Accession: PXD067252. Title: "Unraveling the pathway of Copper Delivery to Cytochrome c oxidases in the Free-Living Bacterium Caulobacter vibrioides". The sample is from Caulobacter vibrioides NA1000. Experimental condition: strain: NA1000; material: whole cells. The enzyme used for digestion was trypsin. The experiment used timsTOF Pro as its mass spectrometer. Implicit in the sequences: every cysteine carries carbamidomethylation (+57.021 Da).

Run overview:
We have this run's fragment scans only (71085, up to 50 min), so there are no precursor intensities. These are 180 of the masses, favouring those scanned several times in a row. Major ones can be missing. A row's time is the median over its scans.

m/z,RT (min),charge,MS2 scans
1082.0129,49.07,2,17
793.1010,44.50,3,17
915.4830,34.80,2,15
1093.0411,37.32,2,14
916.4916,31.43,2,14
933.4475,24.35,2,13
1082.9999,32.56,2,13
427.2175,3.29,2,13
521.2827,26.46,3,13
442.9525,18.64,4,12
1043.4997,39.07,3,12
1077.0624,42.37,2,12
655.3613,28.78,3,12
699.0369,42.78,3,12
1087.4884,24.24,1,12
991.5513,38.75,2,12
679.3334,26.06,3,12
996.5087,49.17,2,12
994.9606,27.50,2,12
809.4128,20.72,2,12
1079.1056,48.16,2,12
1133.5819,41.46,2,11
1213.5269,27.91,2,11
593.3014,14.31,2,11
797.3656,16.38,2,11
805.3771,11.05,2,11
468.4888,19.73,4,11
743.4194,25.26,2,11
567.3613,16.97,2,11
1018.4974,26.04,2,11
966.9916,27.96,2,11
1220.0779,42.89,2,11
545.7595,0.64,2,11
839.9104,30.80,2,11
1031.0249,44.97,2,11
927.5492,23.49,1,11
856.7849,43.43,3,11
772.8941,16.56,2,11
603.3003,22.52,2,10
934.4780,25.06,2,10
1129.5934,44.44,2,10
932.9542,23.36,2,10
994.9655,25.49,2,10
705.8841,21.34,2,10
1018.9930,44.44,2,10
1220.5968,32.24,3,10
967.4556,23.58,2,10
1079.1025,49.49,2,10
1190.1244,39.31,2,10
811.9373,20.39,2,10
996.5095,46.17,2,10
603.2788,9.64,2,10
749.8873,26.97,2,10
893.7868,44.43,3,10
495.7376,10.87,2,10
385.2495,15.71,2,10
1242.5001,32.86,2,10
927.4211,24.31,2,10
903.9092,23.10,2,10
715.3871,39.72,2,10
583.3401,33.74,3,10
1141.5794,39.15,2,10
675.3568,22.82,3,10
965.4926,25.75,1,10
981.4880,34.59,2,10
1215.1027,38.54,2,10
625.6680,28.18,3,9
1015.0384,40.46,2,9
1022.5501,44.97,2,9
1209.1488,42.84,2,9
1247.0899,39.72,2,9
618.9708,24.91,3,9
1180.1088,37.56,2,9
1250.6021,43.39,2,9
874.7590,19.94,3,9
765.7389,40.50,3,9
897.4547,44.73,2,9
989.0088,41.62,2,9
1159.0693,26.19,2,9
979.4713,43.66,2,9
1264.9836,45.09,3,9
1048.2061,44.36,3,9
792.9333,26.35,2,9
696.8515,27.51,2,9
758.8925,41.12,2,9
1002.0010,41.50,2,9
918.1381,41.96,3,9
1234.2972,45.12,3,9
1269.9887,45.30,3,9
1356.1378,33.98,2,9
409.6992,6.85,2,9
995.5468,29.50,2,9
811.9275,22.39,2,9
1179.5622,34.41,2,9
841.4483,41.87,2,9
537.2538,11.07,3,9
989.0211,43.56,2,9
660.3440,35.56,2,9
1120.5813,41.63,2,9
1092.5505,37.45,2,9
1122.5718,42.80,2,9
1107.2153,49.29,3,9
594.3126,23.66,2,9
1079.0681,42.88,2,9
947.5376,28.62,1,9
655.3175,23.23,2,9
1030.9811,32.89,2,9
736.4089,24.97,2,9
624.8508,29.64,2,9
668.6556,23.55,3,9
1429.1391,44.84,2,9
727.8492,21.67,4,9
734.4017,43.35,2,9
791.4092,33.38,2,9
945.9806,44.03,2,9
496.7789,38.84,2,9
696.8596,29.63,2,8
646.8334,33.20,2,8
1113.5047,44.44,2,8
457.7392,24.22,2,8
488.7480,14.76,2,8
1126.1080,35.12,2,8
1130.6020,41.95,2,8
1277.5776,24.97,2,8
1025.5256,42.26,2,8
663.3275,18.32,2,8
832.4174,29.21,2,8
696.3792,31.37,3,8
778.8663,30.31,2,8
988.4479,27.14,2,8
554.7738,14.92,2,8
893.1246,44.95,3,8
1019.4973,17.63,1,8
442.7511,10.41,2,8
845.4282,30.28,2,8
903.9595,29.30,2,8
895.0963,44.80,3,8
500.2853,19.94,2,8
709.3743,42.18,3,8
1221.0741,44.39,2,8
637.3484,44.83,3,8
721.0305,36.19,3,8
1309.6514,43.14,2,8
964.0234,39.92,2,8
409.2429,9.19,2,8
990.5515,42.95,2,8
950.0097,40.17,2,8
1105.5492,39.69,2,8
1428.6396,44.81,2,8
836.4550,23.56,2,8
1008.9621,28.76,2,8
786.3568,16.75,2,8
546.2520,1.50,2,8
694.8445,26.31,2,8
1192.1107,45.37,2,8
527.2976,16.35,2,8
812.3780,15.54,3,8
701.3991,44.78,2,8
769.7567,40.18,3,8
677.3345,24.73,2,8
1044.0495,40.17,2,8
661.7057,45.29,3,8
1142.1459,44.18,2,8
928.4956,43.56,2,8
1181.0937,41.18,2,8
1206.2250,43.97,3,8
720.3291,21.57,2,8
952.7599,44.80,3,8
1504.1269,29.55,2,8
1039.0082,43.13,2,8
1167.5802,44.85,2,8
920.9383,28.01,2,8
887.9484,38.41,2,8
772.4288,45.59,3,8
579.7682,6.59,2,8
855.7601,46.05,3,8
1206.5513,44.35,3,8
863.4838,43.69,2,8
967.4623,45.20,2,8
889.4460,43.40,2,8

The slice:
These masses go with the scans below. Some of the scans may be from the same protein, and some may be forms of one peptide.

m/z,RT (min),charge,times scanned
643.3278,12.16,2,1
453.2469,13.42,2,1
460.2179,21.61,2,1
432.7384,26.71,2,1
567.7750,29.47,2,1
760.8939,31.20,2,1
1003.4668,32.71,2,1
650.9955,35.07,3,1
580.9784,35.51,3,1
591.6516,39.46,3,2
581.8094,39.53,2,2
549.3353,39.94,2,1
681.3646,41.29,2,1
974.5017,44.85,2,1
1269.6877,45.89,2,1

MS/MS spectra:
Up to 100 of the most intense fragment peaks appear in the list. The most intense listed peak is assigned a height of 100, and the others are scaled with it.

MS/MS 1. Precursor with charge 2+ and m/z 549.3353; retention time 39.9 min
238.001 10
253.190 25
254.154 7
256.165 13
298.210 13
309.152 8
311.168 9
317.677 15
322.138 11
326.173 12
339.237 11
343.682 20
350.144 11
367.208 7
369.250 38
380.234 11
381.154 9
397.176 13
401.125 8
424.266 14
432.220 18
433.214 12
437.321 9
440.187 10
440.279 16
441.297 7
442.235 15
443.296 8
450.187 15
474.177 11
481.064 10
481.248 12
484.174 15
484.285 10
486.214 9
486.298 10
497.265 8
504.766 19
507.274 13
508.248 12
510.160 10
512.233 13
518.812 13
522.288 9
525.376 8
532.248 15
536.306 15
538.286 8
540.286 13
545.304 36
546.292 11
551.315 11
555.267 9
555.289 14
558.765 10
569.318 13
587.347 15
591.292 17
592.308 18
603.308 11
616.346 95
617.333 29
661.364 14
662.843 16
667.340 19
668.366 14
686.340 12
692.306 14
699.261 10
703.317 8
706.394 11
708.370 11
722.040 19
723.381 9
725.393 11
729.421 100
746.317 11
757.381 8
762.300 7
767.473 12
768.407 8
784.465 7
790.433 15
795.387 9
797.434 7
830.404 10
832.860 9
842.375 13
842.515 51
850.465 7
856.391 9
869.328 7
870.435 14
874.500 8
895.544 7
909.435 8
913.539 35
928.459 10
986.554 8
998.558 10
Suggested sequence: ALALIALGEAR
Confidence: 99%
From: Uncharacterized protein (CCNA_03102, A0A0H3CCD8)
Labelled peaks: 256.165 b3, 298.210 int. LAL, 369.250 b4, 432.220 y4, 545.304 y5, 616.346 y6, 729.421 y7, 842.515 y8, 895.544 y9-18, 913.539 y9

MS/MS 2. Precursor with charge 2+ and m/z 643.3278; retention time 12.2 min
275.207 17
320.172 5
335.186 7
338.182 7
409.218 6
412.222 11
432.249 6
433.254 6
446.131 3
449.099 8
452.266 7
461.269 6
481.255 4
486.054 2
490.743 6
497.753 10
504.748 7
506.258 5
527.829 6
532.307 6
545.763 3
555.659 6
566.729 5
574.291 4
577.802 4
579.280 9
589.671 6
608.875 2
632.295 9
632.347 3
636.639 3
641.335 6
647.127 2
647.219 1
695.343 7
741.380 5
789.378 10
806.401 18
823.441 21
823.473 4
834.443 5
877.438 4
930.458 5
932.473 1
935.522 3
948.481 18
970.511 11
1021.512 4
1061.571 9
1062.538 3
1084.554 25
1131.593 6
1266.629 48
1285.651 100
Suggested sequence: HSLAATSADREK
Confidence: 90%
From: Lipoprotein (CCNA_02146, A0A0H3CB94)
Labelled peaks: 320.172 b3-18, 338.182 b3, 409.218 b4, 432.249 y3, 789.378 y7-17, 806.401 y7, 877.438 y8, 930.458 y9-18, 948.481 y9, 1061.571 y10, 1285.651 precursor

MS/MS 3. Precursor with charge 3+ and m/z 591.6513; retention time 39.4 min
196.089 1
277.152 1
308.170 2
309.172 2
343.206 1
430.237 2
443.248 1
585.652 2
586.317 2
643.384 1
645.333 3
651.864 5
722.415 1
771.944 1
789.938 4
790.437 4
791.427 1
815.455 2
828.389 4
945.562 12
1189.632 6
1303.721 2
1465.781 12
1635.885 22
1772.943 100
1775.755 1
Suggested sequence: HGIYLEDLFVRPSAR
Confidence: 99%
From: Acetyltransferase (CCNA_00407, A0A0H3C5T4)
Labelled peaks: 308.170 b3, 343.206 y6(2+), 430.237 y4, 585.652 precursor-18(3+), 586.317 y10-18(2+), 651.864 y11(2+), 789.938 y13(2+), 790.437 y13(2+) M+1, 815.455 y7-17, 828.389 b7, 945.562 y8, 1189.632 y10, 1465.781 y12, 1635.885 y14, 1772.943 precursor

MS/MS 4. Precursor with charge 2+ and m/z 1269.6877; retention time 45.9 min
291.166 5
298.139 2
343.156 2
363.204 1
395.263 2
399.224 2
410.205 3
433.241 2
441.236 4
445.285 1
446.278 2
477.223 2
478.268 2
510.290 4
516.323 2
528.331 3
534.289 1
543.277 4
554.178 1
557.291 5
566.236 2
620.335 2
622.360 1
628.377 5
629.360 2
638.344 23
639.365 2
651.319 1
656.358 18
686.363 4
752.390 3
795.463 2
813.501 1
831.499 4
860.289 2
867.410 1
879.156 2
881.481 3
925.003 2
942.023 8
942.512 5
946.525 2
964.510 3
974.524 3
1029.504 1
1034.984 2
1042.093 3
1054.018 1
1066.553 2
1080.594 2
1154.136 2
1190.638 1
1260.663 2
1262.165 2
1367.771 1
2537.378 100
Suggested sequence: LVQDSIPGAGGADLALLDALITAASGK via the M+1 peak
Confidence: 90%
From: Uncharacterized protein (CCNA_03102, A0A0H3CCD8)
Labelled peaks: 291.166 y3, 433.241 y5, 534.289 y6, 543.277 b5, 622.360 y13(2+), 629.360 y7-18, 638.344 b6-18, 656.358 b6, 831.499 y9, 881.481 b9, 946.525 y10, 1066.553 b12, 1260.663 precursor-17(2+), 2537.378 precursor

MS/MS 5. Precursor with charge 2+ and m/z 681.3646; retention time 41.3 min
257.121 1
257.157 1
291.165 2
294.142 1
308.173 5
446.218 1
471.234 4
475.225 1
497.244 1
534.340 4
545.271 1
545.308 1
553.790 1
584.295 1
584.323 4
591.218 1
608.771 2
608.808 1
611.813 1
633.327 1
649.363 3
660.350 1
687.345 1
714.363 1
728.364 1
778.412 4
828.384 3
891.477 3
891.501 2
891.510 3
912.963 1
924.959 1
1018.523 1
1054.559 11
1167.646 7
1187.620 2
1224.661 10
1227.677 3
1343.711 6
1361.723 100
Against scan 3, the neutral mass is about 411.22 Da lighter. Shared peaks include that scan's b3 and b7. Moved by the same mass: scan 3's y8 to 534.340 (y4 here), y10 to 778.412 (y6 here), y12 to 1054.559 (y8 here), y14 to 1224.661 (y10 here).
Suggested sequence: HGIYLEDLFVR
Confidence: 99%
From: Acetyltransferase (CCNA_00407, A0A0H3C5T4)
Labelled peaks: 257.157 y2-17, 308.173 b3, 471.234 b4, 534.340 y4, 584.323 b5, 649.363 y5, 778.412 y6, 828.384 b7, 891.501 y7, 1054.559 y8, 1167.646 y9, 1187.620 b10, 1224.661 y10, 1361.723 precursor

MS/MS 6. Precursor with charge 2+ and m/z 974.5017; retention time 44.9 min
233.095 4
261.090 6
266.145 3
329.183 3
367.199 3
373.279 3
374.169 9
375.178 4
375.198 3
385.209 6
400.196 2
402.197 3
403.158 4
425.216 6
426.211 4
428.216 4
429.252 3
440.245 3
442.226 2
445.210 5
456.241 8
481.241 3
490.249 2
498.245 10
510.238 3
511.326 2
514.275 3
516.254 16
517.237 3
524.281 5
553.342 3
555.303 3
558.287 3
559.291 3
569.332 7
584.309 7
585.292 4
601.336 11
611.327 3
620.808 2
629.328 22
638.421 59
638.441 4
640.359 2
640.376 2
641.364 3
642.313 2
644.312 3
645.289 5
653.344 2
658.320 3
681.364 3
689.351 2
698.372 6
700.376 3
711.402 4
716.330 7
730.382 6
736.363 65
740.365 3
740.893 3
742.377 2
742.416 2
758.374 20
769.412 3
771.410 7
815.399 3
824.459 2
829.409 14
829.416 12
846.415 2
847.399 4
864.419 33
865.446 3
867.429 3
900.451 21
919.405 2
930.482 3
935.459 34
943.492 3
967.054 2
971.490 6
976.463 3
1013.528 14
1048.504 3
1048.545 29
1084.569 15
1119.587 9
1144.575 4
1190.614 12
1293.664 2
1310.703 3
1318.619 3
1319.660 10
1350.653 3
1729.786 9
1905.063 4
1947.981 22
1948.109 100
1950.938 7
Suggested sequence: MELAALEAALAQPDVSYR
Confidence: 90%
From: Low-specificity L-threonine aldolase (CCNA_03190, A0A0H3CBP0)
Labelled peaks: 233.095 a2, 261.090 b2, 374.169 b3, 385.209 int. ELAA, 425.216 y3, 445.210 b4, 498.245 b5-18, 516.254 b5, 524.281 y4, 601.336 a6, 611.327 b6-18, 629.328 b6, 730.382 a7, 736.363 y6, 740.365 b7-18, 758.374 b7, 829.409 b8, 846.415 y7-18, 847.399 y7-17, 864.419 y7, 900.451 b9, 935.459 y8, 1013.528 b10, 1048.545 y9, 1084.569 b11, 1119.587 y10, 1190.614 y11, 1319.660 y12, 1947.981 precursor

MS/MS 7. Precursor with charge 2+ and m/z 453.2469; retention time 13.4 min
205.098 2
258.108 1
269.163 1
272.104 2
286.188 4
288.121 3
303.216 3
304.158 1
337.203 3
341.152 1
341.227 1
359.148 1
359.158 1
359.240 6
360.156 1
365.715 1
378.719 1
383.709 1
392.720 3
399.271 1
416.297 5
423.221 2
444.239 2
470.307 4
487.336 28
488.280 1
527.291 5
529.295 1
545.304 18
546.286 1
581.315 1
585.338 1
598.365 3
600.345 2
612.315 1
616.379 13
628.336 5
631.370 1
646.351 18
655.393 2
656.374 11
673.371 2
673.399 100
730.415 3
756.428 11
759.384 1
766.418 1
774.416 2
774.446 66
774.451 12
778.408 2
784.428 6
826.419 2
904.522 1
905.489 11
Suggested sequence: MTGEALRK
Confidence: 99%
From: Acetyltransferase (CCNA_00407, A0A0H3C5T4)
Labelled peaks: 205.098 a2, 258.108 int. GEA, 272.104 b3-18, 286.188 y2-17, 288.121 int. TGE, 303.216 y2, 337.203 y6(2+), 341.227 int. ALR, 359.158 int. TGEA, 378.719 y7-18(2+), 399.271 y3-17, 416.297 y3, 444.239 precursor-18(2+), 470.307 y4-17, 487.336 y4, 598.365 y5-18, 616.379 y5, 655.393 y6-18, 656.374 y6-17, 673.399 y6, 756.428 y7-18, 759.384 b7, 774.446 y7, 905.489 precursor

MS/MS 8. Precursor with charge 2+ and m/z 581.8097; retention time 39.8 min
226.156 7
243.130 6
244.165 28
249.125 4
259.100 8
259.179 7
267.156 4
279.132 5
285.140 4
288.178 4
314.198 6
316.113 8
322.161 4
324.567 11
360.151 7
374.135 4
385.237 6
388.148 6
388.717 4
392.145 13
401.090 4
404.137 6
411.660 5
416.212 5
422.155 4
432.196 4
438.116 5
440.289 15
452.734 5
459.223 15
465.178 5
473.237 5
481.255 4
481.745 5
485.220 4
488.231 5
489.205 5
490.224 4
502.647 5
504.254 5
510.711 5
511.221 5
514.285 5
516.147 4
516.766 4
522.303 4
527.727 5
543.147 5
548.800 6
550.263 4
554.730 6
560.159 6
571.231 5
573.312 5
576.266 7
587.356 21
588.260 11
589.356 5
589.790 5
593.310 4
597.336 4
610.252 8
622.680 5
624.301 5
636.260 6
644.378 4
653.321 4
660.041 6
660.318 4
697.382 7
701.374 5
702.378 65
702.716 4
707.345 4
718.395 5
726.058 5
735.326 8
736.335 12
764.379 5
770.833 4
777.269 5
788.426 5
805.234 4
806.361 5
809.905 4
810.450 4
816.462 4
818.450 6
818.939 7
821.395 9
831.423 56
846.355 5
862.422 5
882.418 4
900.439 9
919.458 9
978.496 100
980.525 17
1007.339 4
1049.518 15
Suggested sequence: LAFEDFPVPK
Confidence: 99%
From: Trimethylamine monooxygenase (CCNA_00813, A0A0H3C5L9)
Labelled peaks: 226.156 y2-18, 244.165 y2, 374.135 int. FED-18, 392.145 int. FED, 416.212 y7(2+), 440.289 y4, 459.223 int. DFPV, 516.766 y9-17(2+), 576.266 b5, 587.356 y5, 702.378 y6, 831.423 y7, 919.458 b8, 978.496 y8, 1049.518 y9

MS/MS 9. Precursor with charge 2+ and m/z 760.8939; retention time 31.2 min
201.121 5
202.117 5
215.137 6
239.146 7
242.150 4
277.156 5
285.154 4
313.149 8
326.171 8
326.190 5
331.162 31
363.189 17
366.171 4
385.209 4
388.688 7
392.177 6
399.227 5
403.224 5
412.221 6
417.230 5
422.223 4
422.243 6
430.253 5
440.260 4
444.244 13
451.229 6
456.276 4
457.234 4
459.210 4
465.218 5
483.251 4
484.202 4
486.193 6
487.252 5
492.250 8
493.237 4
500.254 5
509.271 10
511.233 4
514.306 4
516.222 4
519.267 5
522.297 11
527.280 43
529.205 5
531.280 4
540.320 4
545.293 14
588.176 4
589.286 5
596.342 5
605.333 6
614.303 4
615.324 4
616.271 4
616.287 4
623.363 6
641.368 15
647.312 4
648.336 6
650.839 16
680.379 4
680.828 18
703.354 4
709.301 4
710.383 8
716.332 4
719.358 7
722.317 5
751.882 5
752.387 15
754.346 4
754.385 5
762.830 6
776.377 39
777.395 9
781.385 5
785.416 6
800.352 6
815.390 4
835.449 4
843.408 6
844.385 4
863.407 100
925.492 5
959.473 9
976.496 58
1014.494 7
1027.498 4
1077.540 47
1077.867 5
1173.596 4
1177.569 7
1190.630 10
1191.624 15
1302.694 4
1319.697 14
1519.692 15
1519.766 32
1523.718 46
Suggested sequence: TTQLTISGNLEDTK
Confidence: 99%
From: TonB-dependent outer membrane receptor (CCNA_02106, A0A0H3C874)
Labelled peaks: 215.137 int. LT, 242.150 int. QL, 285.154 int. GNL, 313.149 b3-18, 331.162 b3, 363.189 y3, 388.688 y7(2+), 444.244 b4, 459.210 int. LEDT, 527.280 b5-18, 545.293 b5, 650.839 y12-18(2+), 710.383 y13(2+), 719.358 y6, 751.882 precursor-18(2+), 752.387 precursor-17(2+), 776.377 y7, 785.416 b8-17, 863.407 y8, 959.473 y9-17, 976.496 y9, 1077.540 y10, 1173.596 y11-17, 1190.630 y11, 1191.624 y11 M+1

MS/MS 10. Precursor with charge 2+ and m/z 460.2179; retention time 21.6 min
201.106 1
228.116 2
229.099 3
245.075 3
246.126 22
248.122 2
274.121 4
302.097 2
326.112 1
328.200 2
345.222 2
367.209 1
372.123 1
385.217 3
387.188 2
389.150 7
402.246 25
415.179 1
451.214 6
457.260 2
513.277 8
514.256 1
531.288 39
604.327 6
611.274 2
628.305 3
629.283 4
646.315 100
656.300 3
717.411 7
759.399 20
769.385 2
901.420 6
Suggested sequence: CLDEGLGR
Confidence: 99%
From: Acetyltransferase (CCNA_00407, A0A0H3C5T4)
Labelled peaks: 245.075 int. DE, 246.126 a2, 274.121 b2, 302.097 int. DEG, 328.200 y3-17, 345.222 y3, 385.217 y4-17, 389.150 b3, 402.246 y4, 415.179 int. LDEG, 451.214 precursor-18(2+), 513.277 y5-18, 531.288 y5, 628.305 y6-18, 629.283 y6-17, 646.315 y6, 759.399 y7

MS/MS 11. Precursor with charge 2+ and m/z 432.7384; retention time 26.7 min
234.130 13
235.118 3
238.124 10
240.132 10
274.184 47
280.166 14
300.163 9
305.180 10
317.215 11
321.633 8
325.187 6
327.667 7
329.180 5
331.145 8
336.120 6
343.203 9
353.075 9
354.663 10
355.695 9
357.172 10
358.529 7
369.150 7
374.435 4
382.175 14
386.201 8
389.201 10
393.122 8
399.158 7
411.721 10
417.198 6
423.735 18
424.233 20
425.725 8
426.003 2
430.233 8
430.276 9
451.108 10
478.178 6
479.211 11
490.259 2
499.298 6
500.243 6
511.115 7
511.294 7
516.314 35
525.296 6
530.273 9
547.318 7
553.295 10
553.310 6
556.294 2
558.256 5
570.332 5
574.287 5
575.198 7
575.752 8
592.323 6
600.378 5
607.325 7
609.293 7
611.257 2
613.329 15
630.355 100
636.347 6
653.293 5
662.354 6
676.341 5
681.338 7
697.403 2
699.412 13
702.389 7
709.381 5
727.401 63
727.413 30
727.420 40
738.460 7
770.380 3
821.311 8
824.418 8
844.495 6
Suggested sequence: not identified

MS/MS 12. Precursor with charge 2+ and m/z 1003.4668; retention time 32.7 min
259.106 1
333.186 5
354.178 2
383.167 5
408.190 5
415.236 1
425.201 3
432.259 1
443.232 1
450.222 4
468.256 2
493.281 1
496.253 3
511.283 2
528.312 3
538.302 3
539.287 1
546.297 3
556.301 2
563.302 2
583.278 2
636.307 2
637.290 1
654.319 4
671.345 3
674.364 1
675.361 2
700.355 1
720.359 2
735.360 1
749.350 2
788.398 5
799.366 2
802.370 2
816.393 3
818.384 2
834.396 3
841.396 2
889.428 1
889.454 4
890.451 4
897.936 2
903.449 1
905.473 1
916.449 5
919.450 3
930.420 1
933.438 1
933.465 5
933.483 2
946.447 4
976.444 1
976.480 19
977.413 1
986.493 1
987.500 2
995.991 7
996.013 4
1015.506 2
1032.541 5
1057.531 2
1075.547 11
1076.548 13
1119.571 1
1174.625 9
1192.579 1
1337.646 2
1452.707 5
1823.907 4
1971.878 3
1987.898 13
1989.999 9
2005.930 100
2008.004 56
Suggested sequence: NPNGLSACYESLHIDTSK
Confidence: 90%
From: Trimethylamine monooxygenase (CCNA_00813, A0A0H3C5L9)
Labelled peaks: 383.167 b4, 450.222 y4, 468.256 a5, 496.253 b5, 563.302 y5, 583.278 b6, 636.307 b7-18, 637.290 b7-17, 654.319 b7, 700.355 y6, 897.936 y16(2+), 930.420 b17(2+), 946.447 y17(2+), 977.413 b9, 1192.579 y10, 2005.930 precursor

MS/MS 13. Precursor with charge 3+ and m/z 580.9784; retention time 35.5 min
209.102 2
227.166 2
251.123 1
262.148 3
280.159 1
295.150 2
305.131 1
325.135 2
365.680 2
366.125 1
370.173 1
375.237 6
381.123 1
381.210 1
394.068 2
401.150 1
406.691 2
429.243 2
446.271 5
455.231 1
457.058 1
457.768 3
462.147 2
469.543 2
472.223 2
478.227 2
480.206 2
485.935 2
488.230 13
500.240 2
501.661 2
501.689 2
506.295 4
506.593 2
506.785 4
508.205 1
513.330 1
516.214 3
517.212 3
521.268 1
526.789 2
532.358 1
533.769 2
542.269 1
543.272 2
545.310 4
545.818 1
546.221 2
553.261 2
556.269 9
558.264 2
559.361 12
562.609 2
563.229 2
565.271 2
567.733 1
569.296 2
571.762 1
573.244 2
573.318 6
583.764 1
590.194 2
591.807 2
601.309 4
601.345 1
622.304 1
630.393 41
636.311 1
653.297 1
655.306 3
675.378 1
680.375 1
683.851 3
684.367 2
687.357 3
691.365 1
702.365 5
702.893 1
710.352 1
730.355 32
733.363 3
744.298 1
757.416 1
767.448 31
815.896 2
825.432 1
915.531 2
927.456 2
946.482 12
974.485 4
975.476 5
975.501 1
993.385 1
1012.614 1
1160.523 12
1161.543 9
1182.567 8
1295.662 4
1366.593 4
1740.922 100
Suggested sequence: MRAEIEPFHAIAISR
Confidence: 99%
From: Aminotransferase (CCNA_02539, A0A0H3CCD5)
Labelled peaks: 262.148 y2, 365.680 b6(2+), 375.237 y3, 429.243 y4-17, 446.271 y4, 457.768 y8(2+), 488.230 b4, 506.295 y9(2+), 556.269 b9(2+), 559.361 y5, 573.318 a5, 601.309 b5, 630.393 y6, 683.851 b12(2+), 702.365 a6, 730.355 b6, 767.448 y7, 946.482 a8, 974.485 b8, 1182.567 b10, 1295.662 b11, 1740.922 precursor

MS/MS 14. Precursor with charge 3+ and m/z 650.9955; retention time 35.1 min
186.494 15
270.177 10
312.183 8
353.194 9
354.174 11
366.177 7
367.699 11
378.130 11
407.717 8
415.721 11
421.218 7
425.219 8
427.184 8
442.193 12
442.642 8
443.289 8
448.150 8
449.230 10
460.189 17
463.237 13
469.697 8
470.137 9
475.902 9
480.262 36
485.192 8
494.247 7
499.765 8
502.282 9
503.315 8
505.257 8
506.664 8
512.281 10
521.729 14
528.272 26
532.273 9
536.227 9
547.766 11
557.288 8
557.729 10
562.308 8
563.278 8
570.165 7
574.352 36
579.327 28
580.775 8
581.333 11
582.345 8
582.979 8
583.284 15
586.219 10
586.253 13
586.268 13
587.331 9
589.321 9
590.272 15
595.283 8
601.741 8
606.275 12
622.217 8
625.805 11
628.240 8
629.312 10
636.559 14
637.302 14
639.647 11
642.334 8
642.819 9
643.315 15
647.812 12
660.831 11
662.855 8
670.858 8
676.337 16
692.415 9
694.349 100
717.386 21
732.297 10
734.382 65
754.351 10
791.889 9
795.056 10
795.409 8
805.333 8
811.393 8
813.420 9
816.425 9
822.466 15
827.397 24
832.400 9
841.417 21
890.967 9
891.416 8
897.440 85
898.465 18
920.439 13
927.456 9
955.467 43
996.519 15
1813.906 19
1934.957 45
Suggested sequence: HTIQVDFNVYCADLKK
Confidence: 99%
From: Trimethylamine monooxygenase (CCNA_00813, A0A0H3C5L9)
Labelled peaks: 367.699 y6(2+), 421.218 b7(2+), 449.230 y7(2+), 463.237 b4-17, 480.262 b4, 503.315 y4, 562.308 b5-17, 574.352 y5, 579.327 b5, 629.312 y10(2+), 676.337 b6-18, 694.349 b6, 734.382 y6, 791.889 y13-17(2+), 813.420 a7, 841.417 b7, 897.440 y7, 898.465 y15-18(2+), 955.467 b8, 996.519 y8, 1813.906 y15

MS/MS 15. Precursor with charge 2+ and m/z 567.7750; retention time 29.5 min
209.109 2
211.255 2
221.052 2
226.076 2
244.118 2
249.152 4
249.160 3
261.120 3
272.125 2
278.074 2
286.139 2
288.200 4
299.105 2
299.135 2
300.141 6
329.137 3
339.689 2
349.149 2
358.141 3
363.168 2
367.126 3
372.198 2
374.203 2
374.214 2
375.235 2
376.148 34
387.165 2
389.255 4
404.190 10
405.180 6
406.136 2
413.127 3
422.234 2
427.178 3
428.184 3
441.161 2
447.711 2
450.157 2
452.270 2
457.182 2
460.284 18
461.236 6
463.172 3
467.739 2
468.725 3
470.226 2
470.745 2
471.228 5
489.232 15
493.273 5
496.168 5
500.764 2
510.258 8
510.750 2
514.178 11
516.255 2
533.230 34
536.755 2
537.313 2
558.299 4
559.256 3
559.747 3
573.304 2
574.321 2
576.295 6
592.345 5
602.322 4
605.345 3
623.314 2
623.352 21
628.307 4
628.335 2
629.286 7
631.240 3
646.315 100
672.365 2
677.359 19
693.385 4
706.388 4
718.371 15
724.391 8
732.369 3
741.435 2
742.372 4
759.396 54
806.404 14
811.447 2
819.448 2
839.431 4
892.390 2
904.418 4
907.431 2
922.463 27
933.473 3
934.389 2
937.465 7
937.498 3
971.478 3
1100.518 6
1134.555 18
Suggested sequence: DPYLLENDR
Confidence: 99%
From: TonB-dependent outer membrane receptor (CCNA_02106, A0A0H3C874)
Labelled peaks: 358.141 b3-18, 374.203 int. PYL, 376.148 b3, 387.165 y3-17, 404.190 y3, 461.236 a4, 471.228 b4-18, 489.232 b4, 510.258 y8(2+), 533.230 y4, 559.256 precursor-17(2+), 574.321 a5, 602.322 b5, 628.307 y5-18, 629.286 y5-17, 646.315 y5, 742.372 y6-17, 759.396 y6, 922.463 y7

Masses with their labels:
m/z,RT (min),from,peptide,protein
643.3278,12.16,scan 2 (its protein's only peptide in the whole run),HSLAATSADREK,Lipoprotein (A0A0H3CB94) (rests on one peptide)
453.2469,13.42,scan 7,MTGEALRK,Acetyltransferase (A0A0H3C5T4)
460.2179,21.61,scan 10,CLDEGLGR,Acetyltransferase (A0A0H3C5T4)
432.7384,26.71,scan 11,unknown,-
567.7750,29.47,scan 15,DPYLLENDR,TonB-dependent outer membrane receptor (A0A0H3C874)
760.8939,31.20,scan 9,TTQLTISGNLEDTK,TonB-dependent outer membrane receptor (A0A0H3C874)
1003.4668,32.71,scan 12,NPNGLSACYESLHIDTSK,Trimethylamine monooxygenase (A0A0H3C5L9)
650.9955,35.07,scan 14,HTIQVDFNVYCADLKK,Trimethylamine monooxygenase (A0A0H3C5L9)
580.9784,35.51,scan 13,MRAEIEPFHAIAISR,Aminotransferase (A0A0H3CCD5)
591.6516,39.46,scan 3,HGIYLEDLFVRPSAR,Acetyltransferase (A0A0H3C5T4)
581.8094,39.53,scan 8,LAFEDFPVPK,Trimethylamine monooxygenase (A0A0H3C5L9)
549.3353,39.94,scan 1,ALALIALGEAR,Uncharacterized protein (A0A0H3CCD8)
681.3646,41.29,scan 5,HGIYLEDLFVR,Acetyltransferase (A0A0H3C5T4)
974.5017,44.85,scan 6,MELAALEAALAQPDVSYR,Low-specificity L-threonine aldolase (A0A0H3CBP0)
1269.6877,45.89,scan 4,LVQDSIPGAGGADLALLDALITAASGK via the M+1 peak,Uncharacterized protein (A0A0H3CCD8)

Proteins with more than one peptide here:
- Scans 1 and 4: 2 peptides of Uncharacterized protein (CCNA_03102, A0A0H3CCD8). These scans cover residues 114-124 and 342-368 of its 494 residues.
- Scans 3, 5, 7 and 10: 4 peptides of Acetyltransferase (CCNA_00407, A0A0H3C5T4). These scans cover residues 79-93, 109-116 and 148-155 of its 159 residues.
- Scans 8, 12 and 14: 3 peptides of Trimethylamine monooxygenase (CCNA_00813, A0A0H3C5L9). These scans cover residues 48-65, 68-77 and 413-428 of its 458 residues.
- Scans 9 and 15: 2 peptides of TonB-dependent outer membrane receptor (CCNA_02106, A0A0H3C874). These scans cover residues 209-217 and 311-324 of its 919 residues.